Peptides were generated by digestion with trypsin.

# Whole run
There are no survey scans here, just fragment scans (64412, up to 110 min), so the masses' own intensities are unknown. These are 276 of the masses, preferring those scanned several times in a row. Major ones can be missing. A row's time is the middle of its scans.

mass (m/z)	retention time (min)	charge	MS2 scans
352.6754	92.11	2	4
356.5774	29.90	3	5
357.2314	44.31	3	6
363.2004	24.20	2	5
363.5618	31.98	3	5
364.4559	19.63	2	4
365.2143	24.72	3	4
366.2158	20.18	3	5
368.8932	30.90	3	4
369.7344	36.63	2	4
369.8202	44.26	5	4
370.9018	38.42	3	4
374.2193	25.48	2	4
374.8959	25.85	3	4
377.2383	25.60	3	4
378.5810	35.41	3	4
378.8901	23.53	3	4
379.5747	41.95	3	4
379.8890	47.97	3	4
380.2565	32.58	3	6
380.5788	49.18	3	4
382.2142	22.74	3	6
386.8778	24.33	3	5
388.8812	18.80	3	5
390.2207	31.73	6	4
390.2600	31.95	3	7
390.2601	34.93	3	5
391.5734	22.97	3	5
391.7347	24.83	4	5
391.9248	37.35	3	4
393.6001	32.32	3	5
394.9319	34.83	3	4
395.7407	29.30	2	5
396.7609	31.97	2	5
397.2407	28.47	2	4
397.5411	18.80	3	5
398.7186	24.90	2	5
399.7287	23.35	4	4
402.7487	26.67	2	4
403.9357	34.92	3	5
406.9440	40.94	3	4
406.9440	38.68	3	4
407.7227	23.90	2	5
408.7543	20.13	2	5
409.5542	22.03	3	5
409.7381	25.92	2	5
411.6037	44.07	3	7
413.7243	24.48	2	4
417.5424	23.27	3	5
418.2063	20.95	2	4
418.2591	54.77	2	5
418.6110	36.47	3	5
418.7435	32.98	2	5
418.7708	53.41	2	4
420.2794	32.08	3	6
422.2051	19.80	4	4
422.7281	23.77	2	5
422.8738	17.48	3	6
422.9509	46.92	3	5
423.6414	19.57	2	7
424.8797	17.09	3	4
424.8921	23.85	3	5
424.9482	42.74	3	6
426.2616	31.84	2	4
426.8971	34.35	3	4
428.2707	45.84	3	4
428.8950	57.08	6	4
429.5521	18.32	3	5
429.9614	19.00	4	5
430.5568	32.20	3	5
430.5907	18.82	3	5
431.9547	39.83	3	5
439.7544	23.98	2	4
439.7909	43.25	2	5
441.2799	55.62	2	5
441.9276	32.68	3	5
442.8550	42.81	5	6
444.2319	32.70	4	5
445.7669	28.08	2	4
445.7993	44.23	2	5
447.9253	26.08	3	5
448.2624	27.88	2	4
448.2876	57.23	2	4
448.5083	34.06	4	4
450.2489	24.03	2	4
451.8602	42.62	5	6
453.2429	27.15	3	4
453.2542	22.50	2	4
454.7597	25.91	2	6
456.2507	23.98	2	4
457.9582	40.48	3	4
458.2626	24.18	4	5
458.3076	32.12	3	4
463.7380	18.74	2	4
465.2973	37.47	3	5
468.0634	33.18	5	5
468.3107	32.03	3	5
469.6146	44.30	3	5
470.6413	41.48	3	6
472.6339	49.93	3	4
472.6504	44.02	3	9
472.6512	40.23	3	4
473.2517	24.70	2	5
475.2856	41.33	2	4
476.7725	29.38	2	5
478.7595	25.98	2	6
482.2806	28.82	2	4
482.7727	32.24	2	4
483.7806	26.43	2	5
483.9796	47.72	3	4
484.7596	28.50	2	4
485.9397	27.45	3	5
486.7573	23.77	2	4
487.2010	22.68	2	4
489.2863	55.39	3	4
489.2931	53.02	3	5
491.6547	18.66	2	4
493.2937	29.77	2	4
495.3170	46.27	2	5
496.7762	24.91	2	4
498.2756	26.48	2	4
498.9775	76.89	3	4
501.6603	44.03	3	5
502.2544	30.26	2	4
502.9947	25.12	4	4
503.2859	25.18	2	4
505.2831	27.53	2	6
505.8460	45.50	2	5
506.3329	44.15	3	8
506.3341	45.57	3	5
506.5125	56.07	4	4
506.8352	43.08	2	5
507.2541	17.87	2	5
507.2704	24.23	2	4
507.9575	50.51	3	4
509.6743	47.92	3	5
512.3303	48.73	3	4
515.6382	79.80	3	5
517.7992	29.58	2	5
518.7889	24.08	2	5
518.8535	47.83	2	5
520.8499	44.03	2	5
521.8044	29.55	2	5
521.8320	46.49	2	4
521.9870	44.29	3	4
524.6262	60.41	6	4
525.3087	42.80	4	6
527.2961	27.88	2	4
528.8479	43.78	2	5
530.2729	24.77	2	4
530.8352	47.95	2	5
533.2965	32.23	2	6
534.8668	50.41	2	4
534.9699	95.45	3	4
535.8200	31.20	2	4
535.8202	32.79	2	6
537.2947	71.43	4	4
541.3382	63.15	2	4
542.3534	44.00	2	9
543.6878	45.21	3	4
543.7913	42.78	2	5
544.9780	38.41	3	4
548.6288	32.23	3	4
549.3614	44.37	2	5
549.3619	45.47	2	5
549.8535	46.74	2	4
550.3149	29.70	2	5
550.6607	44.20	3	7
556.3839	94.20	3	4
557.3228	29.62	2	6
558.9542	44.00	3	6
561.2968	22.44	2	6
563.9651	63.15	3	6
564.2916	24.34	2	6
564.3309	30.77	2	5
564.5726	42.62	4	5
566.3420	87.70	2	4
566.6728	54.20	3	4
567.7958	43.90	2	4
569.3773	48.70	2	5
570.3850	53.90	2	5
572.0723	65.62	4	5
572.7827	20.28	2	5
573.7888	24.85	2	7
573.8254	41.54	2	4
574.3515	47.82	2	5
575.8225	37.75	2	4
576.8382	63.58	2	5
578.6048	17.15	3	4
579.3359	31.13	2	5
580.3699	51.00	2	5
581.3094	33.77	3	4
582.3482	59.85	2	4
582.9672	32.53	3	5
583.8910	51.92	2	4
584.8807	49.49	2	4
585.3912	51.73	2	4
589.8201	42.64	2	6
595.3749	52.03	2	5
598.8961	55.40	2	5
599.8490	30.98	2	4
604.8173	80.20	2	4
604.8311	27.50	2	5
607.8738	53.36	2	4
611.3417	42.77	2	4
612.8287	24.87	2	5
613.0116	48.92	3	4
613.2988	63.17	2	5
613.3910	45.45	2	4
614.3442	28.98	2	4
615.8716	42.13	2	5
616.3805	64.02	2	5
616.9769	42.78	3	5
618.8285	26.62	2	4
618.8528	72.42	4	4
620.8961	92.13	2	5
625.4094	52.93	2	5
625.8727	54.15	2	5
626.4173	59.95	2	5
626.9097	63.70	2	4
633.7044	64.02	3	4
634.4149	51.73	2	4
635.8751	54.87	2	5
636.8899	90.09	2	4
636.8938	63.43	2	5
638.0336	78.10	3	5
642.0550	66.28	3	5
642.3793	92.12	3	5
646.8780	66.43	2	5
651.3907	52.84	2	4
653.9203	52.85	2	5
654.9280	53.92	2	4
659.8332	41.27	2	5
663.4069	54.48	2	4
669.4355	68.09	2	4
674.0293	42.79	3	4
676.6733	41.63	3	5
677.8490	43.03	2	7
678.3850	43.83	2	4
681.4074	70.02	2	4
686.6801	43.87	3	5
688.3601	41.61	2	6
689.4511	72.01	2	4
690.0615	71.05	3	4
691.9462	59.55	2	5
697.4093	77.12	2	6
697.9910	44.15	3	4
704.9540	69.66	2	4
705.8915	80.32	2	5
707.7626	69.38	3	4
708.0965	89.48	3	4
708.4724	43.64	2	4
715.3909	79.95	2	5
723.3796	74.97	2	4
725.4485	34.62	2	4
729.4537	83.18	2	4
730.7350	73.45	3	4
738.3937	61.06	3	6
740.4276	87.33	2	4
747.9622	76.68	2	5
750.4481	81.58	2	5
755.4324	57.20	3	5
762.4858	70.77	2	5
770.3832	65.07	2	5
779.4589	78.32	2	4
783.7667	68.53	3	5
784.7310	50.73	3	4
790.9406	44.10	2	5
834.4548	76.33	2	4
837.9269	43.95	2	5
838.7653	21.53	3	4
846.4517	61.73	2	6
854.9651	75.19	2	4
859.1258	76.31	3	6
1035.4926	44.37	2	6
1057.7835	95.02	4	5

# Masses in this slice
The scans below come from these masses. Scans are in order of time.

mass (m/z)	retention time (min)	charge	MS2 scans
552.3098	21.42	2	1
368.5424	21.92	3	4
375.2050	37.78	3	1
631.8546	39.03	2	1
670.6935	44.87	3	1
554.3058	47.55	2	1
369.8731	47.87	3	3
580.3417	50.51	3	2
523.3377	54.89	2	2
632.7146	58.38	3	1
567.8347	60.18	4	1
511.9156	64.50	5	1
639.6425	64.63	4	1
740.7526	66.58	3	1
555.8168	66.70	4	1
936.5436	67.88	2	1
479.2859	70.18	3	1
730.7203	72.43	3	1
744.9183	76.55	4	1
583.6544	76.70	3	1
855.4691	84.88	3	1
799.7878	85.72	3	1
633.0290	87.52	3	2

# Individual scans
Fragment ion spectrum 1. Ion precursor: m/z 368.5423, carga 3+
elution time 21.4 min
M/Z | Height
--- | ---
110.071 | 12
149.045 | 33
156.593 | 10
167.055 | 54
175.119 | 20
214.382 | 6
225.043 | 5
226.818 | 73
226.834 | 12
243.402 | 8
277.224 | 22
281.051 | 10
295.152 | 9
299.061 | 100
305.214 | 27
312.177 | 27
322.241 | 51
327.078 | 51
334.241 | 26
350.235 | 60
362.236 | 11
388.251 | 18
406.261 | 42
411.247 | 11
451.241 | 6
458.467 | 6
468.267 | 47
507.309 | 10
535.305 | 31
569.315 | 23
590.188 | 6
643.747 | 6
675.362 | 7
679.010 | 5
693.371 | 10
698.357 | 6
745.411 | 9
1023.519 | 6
Best match: [TMTpro]-TETGVHR [almost certain]
Peak labels: 110.071 = imm H, 156.593 = y2^2+, 175.119 = y1, 295.152 = y2-NH3, 305.214 = intact tag, 312.177 = y2, 406.261 = b1, 411.247 = y3, 451.241 = y4-NH3, 468.267 = y4, 507.309 = a2, 535.305 = b2, 569.315 = y5, 675.362 = b4-H2O, 693.371 = b4, 698.357 = y6

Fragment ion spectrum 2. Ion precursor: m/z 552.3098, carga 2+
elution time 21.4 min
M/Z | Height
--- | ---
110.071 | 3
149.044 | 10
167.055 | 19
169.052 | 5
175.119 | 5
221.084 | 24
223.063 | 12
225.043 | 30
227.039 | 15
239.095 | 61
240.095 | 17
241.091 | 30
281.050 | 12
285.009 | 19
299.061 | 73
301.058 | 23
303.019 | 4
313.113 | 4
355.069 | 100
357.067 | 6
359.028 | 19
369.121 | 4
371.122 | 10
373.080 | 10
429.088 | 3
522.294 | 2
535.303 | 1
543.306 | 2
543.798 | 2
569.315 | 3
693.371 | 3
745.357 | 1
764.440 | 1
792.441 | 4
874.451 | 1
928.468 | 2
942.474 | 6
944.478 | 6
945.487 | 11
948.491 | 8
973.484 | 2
The same neutral mass as scan 1, in a different charge state and at about the same time. Recurring here: that scan's b2, b4, y1 and y5.
Best match: [TMTpro]-TETGVHR [highly likely]
Peak labels: 110.071 = imm H, 175.119 = y1, 535.303 = b2, 543.306 = prec-H2O^2+, 543.798 = prec-NH3^2+, 569.315 = y5, 693.371 = b4, 792.441 = b5

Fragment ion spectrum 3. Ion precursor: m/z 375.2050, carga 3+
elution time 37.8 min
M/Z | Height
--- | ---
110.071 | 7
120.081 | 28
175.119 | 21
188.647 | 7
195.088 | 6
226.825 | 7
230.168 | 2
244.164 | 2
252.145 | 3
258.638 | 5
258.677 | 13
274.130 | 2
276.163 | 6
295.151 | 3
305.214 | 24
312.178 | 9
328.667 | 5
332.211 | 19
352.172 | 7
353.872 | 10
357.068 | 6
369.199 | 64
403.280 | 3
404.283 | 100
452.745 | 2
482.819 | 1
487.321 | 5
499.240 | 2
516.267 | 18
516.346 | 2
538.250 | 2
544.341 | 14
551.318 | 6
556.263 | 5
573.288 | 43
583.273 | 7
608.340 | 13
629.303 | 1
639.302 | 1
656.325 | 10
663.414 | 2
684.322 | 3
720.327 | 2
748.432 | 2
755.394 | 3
Best match: [TMTpro]-VM[Oxidation]GFGHR [almost certain]
Peak labels: 110.071 = imm H, 120.081 = imm F, 175.119 = y1, 195.088 = int. GH, 258.638 = y4^2+, 295.151 = y2-NH3, 305.214 = intact tag, 312.178 = y2, 352.172 = y3-NH3, 353.872 = prec-CH4SO^3+, 369.199 = y3, 404.283 = b1, 487.321 = b2-CH4SO, 499.240 = y4-NH3, 516.267 = y4, 544.341 = b3-CH4SO, 551.318 = b2, 556.263 = y5-NH3, 573.288 = y5, 608.340 = b3, 656.325 = y6-CH4SO, 720.327 = y6, 748.432 = b5-CH4SO

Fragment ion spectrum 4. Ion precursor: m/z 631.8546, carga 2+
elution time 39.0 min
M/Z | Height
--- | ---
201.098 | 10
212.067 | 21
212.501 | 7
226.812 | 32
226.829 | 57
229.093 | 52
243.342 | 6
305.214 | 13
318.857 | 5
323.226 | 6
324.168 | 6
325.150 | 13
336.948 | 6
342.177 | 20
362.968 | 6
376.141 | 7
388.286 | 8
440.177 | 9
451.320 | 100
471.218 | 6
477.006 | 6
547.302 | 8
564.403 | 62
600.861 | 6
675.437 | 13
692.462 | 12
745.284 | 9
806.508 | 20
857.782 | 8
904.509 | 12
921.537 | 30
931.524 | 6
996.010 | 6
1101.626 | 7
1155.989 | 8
Best match: none found

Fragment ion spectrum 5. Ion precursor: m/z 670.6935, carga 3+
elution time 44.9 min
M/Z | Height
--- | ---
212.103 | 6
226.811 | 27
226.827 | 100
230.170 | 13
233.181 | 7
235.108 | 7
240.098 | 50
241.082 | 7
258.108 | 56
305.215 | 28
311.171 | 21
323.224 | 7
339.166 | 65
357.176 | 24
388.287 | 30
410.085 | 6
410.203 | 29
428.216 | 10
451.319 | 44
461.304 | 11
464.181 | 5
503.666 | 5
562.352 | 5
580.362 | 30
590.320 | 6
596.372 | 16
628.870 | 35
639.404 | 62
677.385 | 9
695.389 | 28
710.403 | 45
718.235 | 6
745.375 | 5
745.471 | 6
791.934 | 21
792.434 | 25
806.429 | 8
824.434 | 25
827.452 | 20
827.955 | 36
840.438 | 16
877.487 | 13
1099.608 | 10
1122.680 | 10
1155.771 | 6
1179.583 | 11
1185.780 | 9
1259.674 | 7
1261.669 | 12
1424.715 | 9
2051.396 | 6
Best match: EQVAYYK[TMTpro]EDEK[TMTpro] [almost certain]
Peak labels: 235.108 = int. AY, 240.098 = b2-H2O, 241.082 = b2-NH3, 258.108 = b2, 305.215 = intact tag, 339.166 = b3-H2O, 357.176 = b3, 410.203 = b4-H2O, 428.216 = b4, 451.319 = y1, 562.352 = y2-H2O, 580.362 = y2, 596.372 = int. YK[TMTpro], 628.870 = y5^2+, 677.385 = y3-H2O, 695.389 = y3, 710.403 = y6^2+, 791.934 = y7^2+, 792.434 = y7^2+ M+1, 824.434 = y4, 827.452 = y8^2+, 827.955 = y8^2+ M+1, 840.438 = int. YK[TMTpro]ED

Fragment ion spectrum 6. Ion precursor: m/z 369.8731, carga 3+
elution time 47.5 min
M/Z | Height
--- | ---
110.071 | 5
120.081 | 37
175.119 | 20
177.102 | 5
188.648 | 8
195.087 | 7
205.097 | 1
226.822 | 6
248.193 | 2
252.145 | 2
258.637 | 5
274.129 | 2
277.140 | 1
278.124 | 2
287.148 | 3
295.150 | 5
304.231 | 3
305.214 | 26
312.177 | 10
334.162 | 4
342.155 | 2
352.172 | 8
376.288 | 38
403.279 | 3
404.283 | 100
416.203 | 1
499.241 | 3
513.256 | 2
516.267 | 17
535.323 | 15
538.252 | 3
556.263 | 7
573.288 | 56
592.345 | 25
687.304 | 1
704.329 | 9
Relative to scan 3, the neutral mass is about 16.00 Da lighter. Shared peaks include that scan's b1, y1, y2, y4, y4^2+ and y5. Shifted by that mass: that scan's b2 to 535.323, b3 to 592.345, y6 to 704.329.
Best match: [TMTpro]-VMGFGHR [almost certain]
Peak labels: 110.071 = imm H, 120.081 = imm F, 175.119 = y1, 177.102 = int. GF-CO, 195.087 = int. GH, 205.097 = int. GF, 258.637 = y4^2+, 287.148 = y5^2+, 295.150 = y2-NH3, 305.214 = intact tag, 312.177 = y2, 342.155 = int. FGH, 352.172 = y3-NH3, 376.288 = a1, 404.283 = b1, 499.241 = y4-NH3, 516.267 = y4, 535.323 = b2, 556.263 = y5-NH3, 573.288 = y5, 592.345 = b3, 687.304 = y6-NH3, 704.329 = y6

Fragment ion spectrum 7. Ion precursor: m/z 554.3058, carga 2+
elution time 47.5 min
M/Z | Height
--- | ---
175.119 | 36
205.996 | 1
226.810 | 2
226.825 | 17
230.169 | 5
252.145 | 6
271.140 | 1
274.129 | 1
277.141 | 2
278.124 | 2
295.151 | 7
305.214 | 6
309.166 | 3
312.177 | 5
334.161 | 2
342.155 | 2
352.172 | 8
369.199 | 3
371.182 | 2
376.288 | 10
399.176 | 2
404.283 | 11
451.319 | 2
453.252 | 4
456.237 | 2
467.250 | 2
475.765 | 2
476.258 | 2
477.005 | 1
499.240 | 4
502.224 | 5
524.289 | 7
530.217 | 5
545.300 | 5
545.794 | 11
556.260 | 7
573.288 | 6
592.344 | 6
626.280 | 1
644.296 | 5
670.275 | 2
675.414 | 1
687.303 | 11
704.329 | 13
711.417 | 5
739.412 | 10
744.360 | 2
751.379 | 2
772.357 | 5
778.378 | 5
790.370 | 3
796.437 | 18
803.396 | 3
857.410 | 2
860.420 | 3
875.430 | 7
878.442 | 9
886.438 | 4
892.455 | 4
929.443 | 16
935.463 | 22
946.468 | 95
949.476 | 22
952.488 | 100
Same neutral mass as scan 6, at another charge and at about the same time. Recurring here: scan 6's b1, b3, y1, y2, y5 and y6.
Best match: [TMTpro]-VMGFGHR [almost certain]
Peak labels: 175.119 = y1, 295.151 = y2-NH3, 305.214 = intact tag, 312.177 = y2, 342.155 = int. FGH, 352.172 = y3-NH3, 369.199 = y3, 376.288 = a1, 399.176 = int. GFGH, 404.283 = b1, 467.250 = b6^2+, 499.240 = y4-NH3, 545.300 = prec-H2O^2+, 545.794 = prec-NH3^2+, 556.260 = y5-NH3, 573.288 = y5, 592.344 = b3, 687.303 = y6-NH3, 704.329 = y6, 711.417 = a4, 739.412 = b4, 796.437 = b5

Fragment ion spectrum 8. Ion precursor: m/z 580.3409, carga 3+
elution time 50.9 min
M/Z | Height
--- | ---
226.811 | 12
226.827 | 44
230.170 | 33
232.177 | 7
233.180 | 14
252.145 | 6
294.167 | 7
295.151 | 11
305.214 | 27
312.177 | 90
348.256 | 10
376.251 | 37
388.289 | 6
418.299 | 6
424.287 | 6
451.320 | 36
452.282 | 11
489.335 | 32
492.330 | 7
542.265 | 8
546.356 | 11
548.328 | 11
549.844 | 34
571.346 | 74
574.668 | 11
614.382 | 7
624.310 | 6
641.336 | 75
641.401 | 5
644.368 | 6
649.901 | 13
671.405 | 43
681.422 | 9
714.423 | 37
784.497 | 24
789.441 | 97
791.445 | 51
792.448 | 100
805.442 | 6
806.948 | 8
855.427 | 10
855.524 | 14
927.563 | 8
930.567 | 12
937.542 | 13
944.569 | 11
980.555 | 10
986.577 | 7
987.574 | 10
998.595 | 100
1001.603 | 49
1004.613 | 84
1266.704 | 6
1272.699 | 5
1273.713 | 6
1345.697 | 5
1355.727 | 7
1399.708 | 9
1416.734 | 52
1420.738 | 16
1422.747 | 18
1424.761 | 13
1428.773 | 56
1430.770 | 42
Best match: [TMTpro]-FK[TMTpro]VDVTEHR [almost certain]
Peak labels: 294.167 = y2-H2O, 295.151 = y2-NH3, 305.214 = intact tag, 312.177 = y2, 424.287 = a1, 452.282 = b1, 492.330 = b3^2+, 542.265 = y4, 549.844 = b4^2+, 574.668 = prec-NH3^3+, 624.310 = y5-NH3, 641.336 = y5, 644.368 = y8^2+, 649.901 = b6^2+, 714.423 = b7^2+, 855.427 = y7

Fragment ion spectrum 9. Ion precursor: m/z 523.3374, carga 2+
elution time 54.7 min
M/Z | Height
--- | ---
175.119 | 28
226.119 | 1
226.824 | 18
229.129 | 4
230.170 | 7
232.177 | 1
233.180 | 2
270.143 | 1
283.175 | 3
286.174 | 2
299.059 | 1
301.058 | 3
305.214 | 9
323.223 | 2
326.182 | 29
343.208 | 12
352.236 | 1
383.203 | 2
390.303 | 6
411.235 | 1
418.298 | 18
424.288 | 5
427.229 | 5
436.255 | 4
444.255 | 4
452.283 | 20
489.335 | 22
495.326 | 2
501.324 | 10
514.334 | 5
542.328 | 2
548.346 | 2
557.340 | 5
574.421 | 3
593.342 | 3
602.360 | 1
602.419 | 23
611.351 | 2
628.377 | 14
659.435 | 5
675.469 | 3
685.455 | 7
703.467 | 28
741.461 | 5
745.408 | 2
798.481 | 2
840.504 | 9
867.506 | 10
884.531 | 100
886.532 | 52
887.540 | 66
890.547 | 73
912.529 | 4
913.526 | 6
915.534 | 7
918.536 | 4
Best match: [TMTpro]-LALTPAR [almost certain]
Peak labels: 175.119 = y1, 229.129 = y2-NH3, 270.143 = int. TPA, 286.174 = int. ALT, 305.214 = intact tag, 326.182 = y3-NH3, 343.208 = y3, 390.303 = a1, 418.298 = b1, 427.229 = y4-NH3, 444.255 = y4, 489.335 = b2, 514.334 = prec-H2O^2+, 557.340 = y5, 574.421 = a3, 602.419 = b3, 611.351 = y6-NH3, 628.377 = y6, 675.469 = a4, 685.455 = b4-H2O, 703.467 = b4

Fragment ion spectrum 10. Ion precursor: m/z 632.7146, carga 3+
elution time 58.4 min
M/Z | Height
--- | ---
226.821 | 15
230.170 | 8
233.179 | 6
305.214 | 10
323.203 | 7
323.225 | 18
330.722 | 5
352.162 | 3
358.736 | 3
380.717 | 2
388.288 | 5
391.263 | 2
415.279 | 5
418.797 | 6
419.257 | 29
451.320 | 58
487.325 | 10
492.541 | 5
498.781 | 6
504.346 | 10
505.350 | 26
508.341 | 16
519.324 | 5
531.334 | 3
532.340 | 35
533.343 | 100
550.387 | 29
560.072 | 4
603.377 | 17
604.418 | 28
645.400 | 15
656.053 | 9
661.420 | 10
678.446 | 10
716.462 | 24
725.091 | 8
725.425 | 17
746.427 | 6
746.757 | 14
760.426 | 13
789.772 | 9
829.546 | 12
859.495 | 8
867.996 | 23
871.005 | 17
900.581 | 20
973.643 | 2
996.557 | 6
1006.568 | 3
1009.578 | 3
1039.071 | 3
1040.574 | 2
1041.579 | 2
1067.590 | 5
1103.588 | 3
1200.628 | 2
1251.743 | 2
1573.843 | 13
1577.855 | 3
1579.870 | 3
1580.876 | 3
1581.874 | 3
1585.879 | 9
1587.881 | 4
Best match: [TMTpro]-NIAIIAHVDHGK[TMTpro] [almost certain]
Peak labels: 305.214 = intact tag, 323.203 = y3^2+, 352.162 = int. HVD, 380.717 = y4^2+, 391.263 = a1, 419.257 = b1, 451.320 = y1, 498.781 = y6^2+, 504.346 = a2, 508.341 = y2, 519.324 = b7^2+, 532.340 = b2, 603.377 = b3, 645.400 = y3, 716.462 = b4, 760.426 = y4, 829.546 = b5, 859.495 = y5, 900.581 = b6, 996.557 = y6, 1067.590 = y7, 1251.743 = b9

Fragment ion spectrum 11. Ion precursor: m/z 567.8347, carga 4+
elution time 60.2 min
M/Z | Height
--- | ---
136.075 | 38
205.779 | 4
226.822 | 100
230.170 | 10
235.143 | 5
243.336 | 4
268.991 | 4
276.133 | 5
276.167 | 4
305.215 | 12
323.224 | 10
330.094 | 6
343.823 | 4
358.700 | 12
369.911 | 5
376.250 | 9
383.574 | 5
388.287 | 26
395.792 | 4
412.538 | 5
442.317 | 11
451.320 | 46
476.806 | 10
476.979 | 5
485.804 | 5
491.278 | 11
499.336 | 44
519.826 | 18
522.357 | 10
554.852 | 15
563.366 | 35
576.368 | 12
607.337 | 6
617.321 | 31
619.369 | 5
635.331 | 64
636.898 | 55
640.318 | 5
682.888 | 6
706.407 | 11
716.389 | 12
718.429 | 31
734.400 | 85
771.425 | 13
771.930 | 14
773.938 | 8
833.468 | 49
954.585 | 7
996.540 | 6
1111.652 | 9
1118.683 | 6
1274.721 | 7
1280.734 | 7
Best match: [TMTpro]-ADGSVVYFQNK[TMTpro]K[TMTpro] [almost certain]
Peak labels: 136.075 = imm Y, 276.133 = int. FQ, 305.215 = intact tag, 376.250 = b1, 442.317 = y2^2+, 451.320 = y1, 491.278 = b2, 499.336 = y3^2+, 554.852 = y4-NH3^2+, 563.366 = y4^2+, 607.337 = a4, 617.321 = b4-H2O, 635.331 = b4, 636.898 = y5^2+, 706.407 = a5, 716.389 = b5-H2O, 718.429 = y6^2+, 734.400 = b5, 833.468 = b6, 996.540 = b7

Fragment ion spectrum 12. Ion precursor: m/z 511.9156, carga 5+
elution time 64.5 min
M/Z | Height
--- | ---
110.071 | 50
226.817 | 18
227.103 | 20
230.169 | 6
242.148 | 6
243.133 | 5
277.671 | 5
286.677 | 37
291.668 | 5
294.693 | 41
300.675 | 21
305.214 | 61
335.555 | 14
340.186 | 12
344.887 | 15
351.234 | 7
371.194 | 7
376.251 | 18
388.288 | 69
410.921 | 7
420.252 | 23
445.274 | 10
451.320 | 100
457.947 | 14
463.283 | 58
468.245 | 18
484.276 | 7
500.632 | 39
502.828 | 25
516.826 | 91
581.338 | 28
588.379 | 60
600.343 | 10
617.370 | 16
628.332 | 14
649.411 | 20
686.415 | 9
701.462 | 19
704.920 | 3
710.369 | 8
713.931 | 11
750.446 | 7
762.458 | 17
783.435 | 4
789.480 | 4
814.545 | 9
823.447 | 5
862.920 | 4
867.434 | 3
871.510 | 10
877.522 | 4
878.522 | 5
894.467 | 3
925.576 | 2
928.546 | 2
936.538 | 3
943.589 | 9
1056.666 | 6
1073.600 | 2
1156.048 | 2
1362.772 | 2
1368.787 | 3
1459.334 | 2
Best match: [TMTpro]-ASHK[TMTpro]PEIQIELLHK[TMTpro] [almost certain]
Peak labels: 110.071 = imm H, 227.103 = int. PE, 242.148 = int. IQ, 243.133 = int. EI, 291.668 = b3-H2O^2+, 294.693 = y2^2+, 300.675 = b3^2+, 305.214 = intact tag, 340.186 = int. PEI, 344.887 = b4^3+, 351.234 = y3^2+, 371.194 = int. EIQ, 376.251 = b1, 420.252 = b6^3+, 445.274 = b2-H2O, 451.320 = y1, 457.947 = b7^3+, 463.283 = b2, 468.245 = int. PEIQ, 484.276 = int. EIQI, 500.632 = b8^3+, 516.826 = b4^2+, 581.338 = b10^3+, 588.379 = y2, 600.343 = b3, 649.411 = y8^2+, 686.415 = b7^2+, 701.462 = y3, 710.369 = int. PEIQIE, 713.931 = y9^2+, 750.446 = b8^2+, 762.458 = y10^2+, 814.545 = y4, 871.510 = b10^2+, 925.576 = y5-H2O, 943.589 = y5, 1056.666 = y6

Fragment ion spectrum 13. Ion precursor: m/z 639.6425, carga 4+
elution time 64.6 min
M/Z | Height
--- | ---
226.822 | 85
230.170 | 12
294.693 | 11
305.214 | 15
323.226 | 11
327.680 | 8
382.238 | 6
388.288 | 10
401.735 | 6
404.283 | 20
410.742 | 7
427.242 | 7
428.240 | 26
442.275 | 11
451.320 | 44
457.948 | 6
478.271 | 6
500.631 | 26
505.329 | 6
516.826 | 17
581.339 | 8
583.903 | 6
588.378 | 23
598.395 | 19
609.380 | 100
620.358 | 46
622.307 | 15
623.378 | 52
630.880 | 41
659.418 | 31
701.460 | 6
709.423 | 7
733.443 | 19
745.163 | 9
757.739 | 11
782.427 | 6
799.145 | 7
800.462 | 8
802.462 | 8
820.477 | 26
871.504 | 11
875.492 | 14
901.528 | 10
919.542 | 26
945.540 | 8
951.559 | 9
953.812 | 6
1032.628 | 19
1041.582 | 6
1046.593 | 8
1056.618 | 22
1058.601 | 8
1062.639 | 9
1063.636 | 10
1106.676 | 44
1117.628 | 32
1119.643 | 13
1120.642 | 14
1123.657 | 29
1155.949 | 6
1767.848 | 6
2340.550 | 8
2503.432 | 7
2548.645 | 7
The same neutral mass as scan 12, at another charge and at about the same time. Shared peaks include that scan's b7^3+, b8^3+, b10^2+, b10^3+, y1, y2, y2^2+ and y3.
Best match: [TMTpro]-ASHK[TMTpro]PEIQIELLHK[TMTpro] [almost certain]
Peak labels: 294.693 = y2^2+, 305.214 = intact tag, 451.320 = y1, 457.948 = b7^3+, 500.631 = b8^3+, 516.826 = b4^2+, 581.339 = b10^3+, 588.378 = y2, 701.460 = y3, 871.504 = b10^2+, 919.542 = b11-NH3^2+

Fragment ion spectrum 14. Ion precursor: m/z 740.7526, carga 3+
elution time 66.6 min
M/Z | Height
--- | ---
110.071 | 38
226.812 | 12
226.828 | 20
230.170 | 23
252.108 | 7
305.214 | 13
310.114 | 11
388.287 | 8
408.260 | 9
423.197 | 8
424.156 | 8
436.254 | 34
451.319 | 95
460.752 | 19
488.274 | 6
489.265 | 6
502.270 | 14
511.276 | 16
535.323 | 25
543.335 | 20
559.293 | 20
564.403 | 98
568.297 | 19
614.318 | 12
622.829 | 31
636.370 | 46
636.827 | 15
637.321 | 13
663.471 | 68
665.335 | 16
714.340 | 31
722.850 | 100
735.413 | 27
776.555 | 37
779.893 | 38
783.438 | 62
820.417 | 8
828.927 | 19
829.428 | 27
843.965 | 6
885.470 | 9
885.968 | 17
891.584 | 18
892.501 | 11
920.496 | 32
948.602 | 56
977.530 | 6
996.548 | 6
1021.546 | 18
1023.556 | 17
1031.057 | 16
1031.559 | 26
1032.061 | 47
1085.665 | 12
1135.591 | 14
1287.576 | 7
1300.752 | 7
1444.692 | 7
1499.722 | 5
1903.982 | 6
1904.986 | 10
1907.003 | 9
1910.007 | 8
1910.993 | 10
Best match: [TMTpro]-MVTFHTNHGDIVIK[TMTpro] [almost certain]
Peak labels: 110.071 = imm H, 252.108 = int. NH, 305.214 = intact tag, 310.114 = int. HGD, 408.260 = a1, 423.197 = int. HGDI, 424.156 = int. NHGD, 436.254 = b1, 451.319 = y1, 460.752 = b5^2+, 502.270 = b6-H2O^2+, 511.276 = b6^2+, 535.323 = b2, 543.335 = y7^2+, 559.293 = b7-H2O^2+, 564.403 = y2, 568.297 = b7^2+, 636.370 = b3, 636.827 = b8^2+, 663.471 = y3, 665.335 = b9^2+, 714.340 = b10-NH3^2+, 722.850 = b10^2+, 776.555 = y4, 783.438 = b4, 820.417 = b12-NH3^2+, 828.927 = b12^2+, 829.428 = b12^2+ M+1, 885.470 = b13^2+, 885.968 = b13^2+ M+1, 891.584 = y5, 892.501 = a5, 920.496 = b5, 948.602 = y6, 1021.546 = b6, 1085.665 = y7, 1135.591 = b7, 1300.752 = y9, 1444.692 = b10

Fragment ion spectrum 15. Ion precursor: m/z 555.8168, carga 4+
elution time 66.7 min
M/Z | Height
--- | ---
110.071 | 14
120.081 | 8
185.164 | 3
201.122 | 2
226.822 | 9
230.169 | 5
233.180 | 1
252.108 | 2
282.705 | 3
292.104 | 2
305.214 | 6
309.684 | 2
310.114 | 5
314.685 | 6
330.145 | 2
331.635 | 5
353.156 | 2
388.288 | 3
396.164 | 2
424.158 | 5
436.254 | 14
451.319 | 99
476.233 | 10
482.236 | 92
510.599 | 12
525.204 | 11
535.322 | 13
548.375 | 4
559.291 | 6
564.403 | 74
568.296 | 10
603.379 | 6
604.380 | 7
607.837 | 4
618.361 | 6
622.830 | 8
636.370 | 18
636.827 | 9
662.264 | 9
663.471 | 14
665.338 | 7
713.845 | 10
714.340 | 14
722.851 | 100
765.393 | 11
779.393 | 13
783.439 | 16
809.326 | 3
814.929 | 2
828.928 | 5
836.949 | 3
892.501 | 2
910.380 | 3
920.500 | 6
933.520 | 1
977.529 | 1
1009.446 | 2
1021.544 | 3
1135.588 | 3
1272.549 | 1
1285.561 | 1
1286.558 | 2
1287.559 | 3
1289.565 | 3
Same neutral mass as scan 14, at another charge and at about the same time. The peaks in common include that scan's b7^2+, b8^2+, b9^2+, b10^2+, b12^2+, y1, y2 and y3.
Best match: [TMTpro]-MVTFHTNHGDIVIK[TMTpro] [almost certain]
Peak labels: 110.071 = imm H, 120.081 = imm F, 201.122 = int. VT, 252.108 = int. NH, 282.705 = y2^2+, 305.214 = intact tag, 310.114 = int. HGD, 353.156 = int. HTN, 424.158 = int. NHGD, 436.254 = b1, 451.319 = y1, 482.236 = b10^3+, 535.322 = b2, 559.291 = b7-H2O^2+, 564.403 = y2, 568.296 = b7^2+, 618.361 = b3-H2O, 636.370 = b3, 636.827 = b8^2+, 663.471 = y3, 665.338 = b9^2+, 713.845 = b10-H2O^2+, 714.340 = b10-NH3^2+, 722.851 = b10^2+, 779.393 = b11^2+, 783.439 = b4, 828.928 = b12^2+, 892.501 = a5, 920.500 = b5, 1021.544 = b6, 1135.588 = b7

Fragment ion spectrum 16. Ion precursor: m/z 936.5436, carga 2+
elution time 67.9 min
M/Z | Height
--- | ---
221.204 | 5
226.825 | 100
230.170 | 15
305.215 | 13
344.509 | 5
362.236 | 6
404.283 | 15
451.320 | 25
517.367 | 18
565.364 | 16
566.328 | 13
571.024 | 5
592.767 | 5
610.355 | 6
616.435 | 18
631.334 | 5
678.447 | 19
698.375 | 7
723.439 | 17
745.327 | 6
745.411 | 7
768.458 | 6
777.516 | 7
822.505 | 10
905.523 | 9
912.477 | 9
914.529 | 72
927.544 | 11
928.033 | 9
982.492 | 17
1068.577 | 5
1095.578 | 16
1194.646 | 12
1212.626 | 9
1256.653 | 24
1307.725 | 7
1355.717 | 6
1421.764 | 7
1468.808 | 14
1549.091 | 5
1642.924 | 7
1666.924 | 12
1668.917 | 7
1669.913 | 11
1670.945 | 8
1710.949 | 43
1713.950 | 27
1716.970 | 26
Best match: [TMTpro]-GGFSTNNIVLNK[TMTpro] [almost certain]
Peak labels: 305.215 = intact tag, 362.236 = b1, 451.320 = y1, 565.364 = y2, 566.328 = b3, 678.447 = y3, 777.516 = y4, 927.544 = prec-H2O^2+, 928.033 = prec-NH3^2+, 982.492 = b7, 1095.578 = b8, 1194.646 = b9, 1307.725 = b10, 1421.764 = b11

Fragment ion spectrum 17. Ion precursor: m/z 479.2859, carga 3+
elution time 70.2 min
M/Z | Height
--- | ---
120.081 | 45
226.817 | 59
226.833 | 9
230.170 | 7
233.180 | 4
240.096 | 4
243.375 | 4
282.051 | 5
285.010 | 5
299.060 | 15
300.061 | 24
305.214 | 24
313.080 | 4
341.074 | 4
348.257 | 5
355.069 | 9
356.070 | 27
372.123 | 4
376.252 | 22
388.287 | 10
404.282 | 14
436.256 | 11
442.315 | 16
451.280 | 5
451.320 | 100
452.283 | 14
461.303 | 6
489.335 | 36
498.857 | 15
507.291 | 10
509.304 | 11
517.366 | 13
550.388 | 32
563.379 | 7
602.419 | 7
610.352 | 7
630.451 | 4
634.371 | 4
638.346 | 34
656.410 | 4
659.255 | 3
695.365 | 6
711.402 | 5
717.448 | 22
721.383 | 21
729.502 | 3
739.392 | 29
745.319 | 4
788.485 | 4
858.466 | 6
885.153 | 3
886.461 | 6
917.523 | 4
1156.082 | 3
Best match: [TMTpro]-FGETFVK[TMTpro] [almost certain]
Peak labels: 120.081 = imm F, 305.214 = intact tag, 451.320 = y1, 452.283 = b1, 509.304 = b2, 550.388 = y2, 610.352 = a3, 638.346 = b3, 711.402 = a4, 721.383 = b4-H2O, 739.392 = b4, 858.466 = a5, 886.461 = b5

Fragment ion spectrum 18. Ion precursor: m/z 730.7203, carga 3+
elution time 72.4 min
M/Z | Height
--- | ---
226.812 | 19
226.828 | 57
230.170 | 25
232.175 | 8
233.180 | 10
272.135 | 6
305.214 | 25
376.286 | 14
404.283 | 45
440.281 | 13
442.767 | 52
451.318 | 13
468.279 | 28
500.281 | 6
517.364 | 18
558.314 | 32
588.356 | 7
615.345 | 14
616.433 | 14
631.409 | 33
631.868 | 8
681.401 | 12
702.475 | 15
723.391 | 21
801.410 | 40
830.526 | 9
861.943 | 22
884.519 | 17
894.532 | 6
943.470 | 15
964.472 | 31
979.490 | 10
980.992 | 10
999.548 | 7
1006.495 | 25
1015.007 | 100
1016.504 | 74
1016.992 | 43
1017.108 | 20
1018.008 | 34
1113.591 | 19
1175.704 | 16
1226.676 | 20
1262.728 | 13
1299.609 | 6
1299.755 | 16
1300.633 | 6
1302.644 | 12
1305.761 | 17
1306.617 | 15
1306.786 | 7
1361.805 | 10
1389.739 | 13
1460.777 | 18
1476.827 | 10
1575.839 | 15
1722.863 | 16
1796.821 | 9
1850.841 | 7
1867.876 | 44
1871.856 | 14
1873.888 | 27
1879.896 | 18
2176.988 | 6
Best match: [TMTpro]-YFDAYLNDYK[TMTpro]NR [almost certain]
Peak labels: 272.135 = y2-NH3, 305.214 = intact tag, 440.281 = a1, 442.767 = y4^2+, 468.279 = b1, 500.281 = y5^2+, 615.345 = b2, 801.410 = b4, 861.943 = y11^2+, 884.519 = y4, 964.472 = b5, 999.548 = y5, 1113.591 = y6, 1226.676 = y7, 1306.617 = b8, 1389.739 = y8, 1460.777 = y9, 1722.863 = y11
Apparently also in the isolation window: [TMTpro]-VLVVDVSPETQLK[TMTpro]R/3 at m/z 731.12, with 517.364 = b2, 616.433 = b3, 830.526 = b5, 1175.704 = y7, 1262.728 = y8, 1361.805 = y9, 1476.827 = y10

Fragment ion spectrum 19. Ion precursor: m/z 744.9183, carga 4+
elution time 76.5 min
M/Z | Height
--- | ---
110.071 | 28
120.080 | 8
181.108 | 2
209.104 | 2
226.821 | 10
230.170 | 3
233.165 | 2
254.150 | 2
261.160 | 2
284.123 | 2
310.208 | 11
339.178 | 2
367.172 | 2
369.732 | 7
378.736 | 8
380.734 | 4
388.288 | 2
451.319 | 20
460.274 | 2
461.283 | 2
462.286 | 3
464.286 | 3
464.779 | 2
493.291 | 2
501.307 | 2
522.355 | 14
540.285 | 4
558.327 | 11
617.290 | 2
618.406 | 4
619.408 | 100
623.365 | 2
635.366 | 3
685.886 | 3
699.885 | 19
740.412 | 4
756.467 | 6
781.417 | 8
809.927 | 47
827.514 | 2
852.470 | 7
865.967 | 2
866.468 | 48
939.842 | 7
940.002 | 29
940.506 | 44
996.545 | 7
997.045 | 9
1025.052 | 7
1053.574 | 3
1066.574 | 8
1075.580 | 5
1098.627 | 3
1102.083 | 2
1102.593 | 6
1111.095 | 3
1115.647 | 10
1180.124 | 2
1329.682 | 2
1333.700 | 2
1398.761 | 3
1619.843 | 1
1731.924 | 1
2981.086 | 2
Best match: [TMTpro]-ALRDQLNPGEYGLFLGTAHPAK[TMTpro] [almost certain]
Peak labels: 110.071 = imm H, 120.080 = imm F, 181.108 = int. AH-CO, 209.104 = int. AH, 233.165 = int. LF-CO, 261.160 = int. LF, 284.123 = int. PGE, 310.208 = y3^2+, 367.172 = int. GTAH, 378.736 = y4^2+, 380.734 = b4^2+, 451.319 = y1, 464.779 = y6^2+, 493.291 = y7^2+, 501.307 = b6^2+, 522.355 = y2, 558.327 = b7^2+, 617.290 = int. PGEYGL, 619.408 = y3, 623.365 = y9^2+, 635.366 = b9^2+, 699.885 = b10^2+, 740.412 = prec-H2O^4+, 756.467 = y4, 781.417 = b11^2+, 809.927 = b12^2+, 866.468 = b13^2+, 940.002 = b14^2+, 940.506 = b14^2+ M+1, 996.545 = b15^2+, 997.045 = b15^2+ M+1, 1025.052 = b16^2+, 1066.574 = b17-H2O^2+, 1075.580 = b17^2+, 1098.627 = b7-NH3, 1102.083 = b18-H2O^2+, 1102.593 = b18-NH3^2+, 1111.095 = b18^2+, 1115.647 = b7, 1398.761 = b10, 1731.924 = b13

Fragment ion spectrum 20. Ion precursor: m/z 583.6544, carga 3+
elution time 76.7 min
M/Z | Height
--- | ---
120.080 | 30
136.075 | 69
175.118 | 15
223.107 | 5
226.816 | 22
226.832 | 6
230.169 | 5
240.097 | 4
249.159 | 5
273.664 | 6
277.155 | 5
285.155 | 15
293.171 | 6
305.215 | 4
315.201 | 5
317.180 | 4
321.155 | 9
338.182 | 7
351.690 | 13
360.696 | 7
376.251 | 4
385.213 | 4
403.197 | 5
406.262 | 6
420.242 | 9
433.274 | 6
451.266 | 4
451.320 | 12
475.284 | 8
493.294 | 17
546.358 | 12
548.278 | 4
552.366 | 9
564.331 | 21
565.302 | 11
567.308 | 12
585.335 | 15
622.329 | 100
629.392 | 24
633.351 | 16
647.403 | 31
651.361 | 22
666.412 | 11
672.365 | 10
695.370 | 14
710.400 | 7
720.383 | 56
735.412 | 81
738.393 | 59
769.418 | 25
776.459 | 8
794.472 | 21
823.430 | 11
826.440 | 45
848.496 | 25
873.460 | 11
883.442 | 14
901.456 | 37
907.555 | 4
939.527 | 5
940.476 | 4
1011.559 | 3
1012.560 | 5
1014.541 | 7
Best match: [TMTpro]-TSASSYLLGNLYR [almost certain]
Peak labels: 136.075 = imm Y, 175.118 = y1, 249.159 = int. YL-CO, 277.155 = int. YL, 285.155 = int. LGN, 305.215 = intact tag, 321.155 = y2-NH3, 338.182 = y2, 406.262 = b1, 451.266 = y3, 475.284 = b2-H2O, 493.294 = b2, 548.278 = y4-NH3, 564.331 = b3, 565.302 = y4, 622.329 = y5, 633.351 = b4-H2O, 651.361 = b4, 710.400 = a5, 720.383 = b5-H2O, 735.412 = y6, 738.393 = b5, 848.496 = y7, 873.460 = a6, 883.442 = b6-H2O, 901.456 = b6, 1011.559 = y8, 1014.541 = b7

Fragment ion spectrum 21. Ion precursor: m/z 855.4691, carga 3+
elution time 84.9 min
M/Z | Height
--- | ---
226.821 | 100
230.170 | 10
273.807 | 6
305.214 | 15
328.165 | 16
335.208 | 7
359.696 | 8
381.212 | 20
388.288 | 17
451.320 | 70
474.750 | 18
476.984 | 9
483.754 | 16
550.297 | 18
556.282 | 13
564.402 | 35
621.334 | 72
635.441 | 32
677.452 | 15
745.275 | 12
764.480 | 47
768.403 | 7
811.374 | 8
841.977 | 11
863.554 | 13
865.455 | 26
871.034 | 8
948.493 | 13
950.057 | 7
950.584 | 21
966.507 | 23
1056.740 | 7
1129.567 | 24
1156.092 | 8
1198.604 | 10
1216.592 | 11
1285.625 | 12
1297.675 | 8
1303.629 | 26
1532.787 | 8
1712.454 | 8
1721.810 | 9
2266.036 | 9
Best match: [TMTpro]-MNAPFTYSSPTLSVEALK[TMTpro] [almost certain]
Peak labels: 305.214 = intact tag, 451.320 = y1, 550.297 = b2, 564.402 = y2, 621.334 = b3, 635.441 = y3, 764.480 = y4, 863.554 = y5, 865.455 = b5, 948.493 = b6-H2O, 950.584 = y6, 966.507 = b6, 1129.567 = b7, 1216.592 = b8, 1285.625 = b9-H2O, 1303.629 = b9

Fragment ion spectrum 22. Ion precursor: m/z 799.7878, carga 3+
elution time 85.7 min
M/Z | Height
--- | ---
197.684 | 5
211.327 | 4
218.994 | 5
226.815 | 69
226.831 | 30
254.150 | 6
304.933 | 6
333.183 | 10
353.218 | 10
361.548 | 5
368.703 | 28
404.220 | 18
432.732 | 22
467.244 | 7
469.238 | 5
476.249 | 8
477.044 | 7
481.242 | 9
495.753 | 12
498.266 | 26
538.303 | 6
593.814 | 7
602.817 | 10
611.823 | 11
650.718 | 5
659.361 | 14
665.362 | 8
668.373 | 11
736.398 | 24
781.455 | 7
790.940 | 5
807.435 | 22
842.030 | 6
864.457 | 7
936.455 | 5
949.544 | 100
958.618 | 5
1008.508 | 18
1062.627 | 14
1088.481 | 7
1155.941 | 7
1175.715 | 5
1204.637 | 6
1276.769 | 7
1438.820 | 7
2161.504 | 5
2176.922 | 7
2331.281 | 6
Best match: [TMTpro]-NM[Oxidation]VAAGSGITLLPALAVPPER [almost certain]
Peak labels: 353.218 = int. PALA, 481.242 = y4-NH3, 498.266 = y4, 538.303 = a2, 665.362 = b3, 668.373 = y6, 736.398 = b4, 781.455 = y7, 807.435 = b5, 864.457 = b6, 949.544 = y9, 1008.508 = b8, 1062.627 = y10, 1175.715 = y11, 1204.637 = b10-H2O, 1276.769 = y12

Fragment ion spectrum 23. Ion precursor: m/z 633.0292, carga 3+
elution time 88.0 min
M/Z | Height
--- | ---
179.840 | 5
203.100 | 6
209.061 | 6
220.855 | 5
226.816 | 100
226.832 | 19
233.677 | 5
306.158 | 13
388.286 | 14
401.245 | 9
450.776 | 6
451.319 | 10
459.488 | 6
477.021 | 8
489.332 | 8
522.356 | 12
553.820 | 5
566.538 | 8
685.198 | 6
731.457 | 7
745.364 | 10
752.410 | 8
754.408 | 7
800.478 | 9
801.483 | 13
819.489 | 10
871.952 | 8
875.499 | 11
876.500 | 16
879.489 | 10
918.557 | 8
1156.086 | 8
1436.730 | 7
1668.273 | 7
Best match: unidentified

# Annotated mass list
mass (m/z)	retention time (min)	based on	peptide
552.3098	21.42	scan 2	[TMTpro]-TETGVHR
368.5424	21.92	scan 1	[TMTpro]-TETGVHR
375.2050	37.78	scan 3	[TMTpro]-VM[Oxidation]GFGHR
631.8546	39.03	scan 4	unlabelled
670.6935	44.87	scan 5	EQVAYYK[TMTpro]EDEK[TMTpro]
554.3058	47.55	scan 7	[TMTpro]-VMGFGHR
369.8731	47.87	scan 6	[TMTpro]-VMGFGHR
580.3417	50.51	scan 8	[TMTpro]-FK[TMTpro]VDVTEHR
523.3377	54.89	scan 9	[TMTpro]-LALTPAR
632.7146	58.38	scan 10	[TMTpro]-NIAIIAHVDHGK[TMTpro]
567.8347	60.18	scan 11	[TMTpro]-ADGSVVYFQNK[TMTpro]K[TMTpro]
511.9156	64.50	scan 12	[TMTpro]-ASHK[TMTpro]PEIQIELLHK[TMTpro]
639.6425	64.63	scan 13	[TMTpro]-ASHK[TMTpro]PEIQIELLHK[TMTpro]
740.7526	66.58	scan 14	[TMTpro]-MVTFHTNHGDIVIK[TMTpro]
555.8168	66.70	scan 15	[TMTpro]-MVTFHTNHGDIVIK[TMTpro]
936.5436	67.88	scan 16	[TMTpro]-GGFSTNNIVLNK[TMTpro]
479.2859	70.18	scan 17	[TMTpro]-FGETFVK[TMTpro]
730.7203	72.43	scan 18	[TMTpro]-YFDAYLNDYK[TMTpro]NR
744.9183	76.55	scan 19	[TMTpro]-ALRDQLNPGEYGLFLGTAHPAK[TMTpro]
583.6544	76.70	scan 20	[TMTpro]-TSASSYLLGNLYR
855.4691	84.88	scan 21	[TMTpro]-MNAPFTYSSPTLSVEALK[TMTpro]
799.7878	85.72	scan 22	[TMTpro]-NM[Oxidation]VAAGSGITLLPALAVPPER
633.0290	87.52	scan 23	unlabelled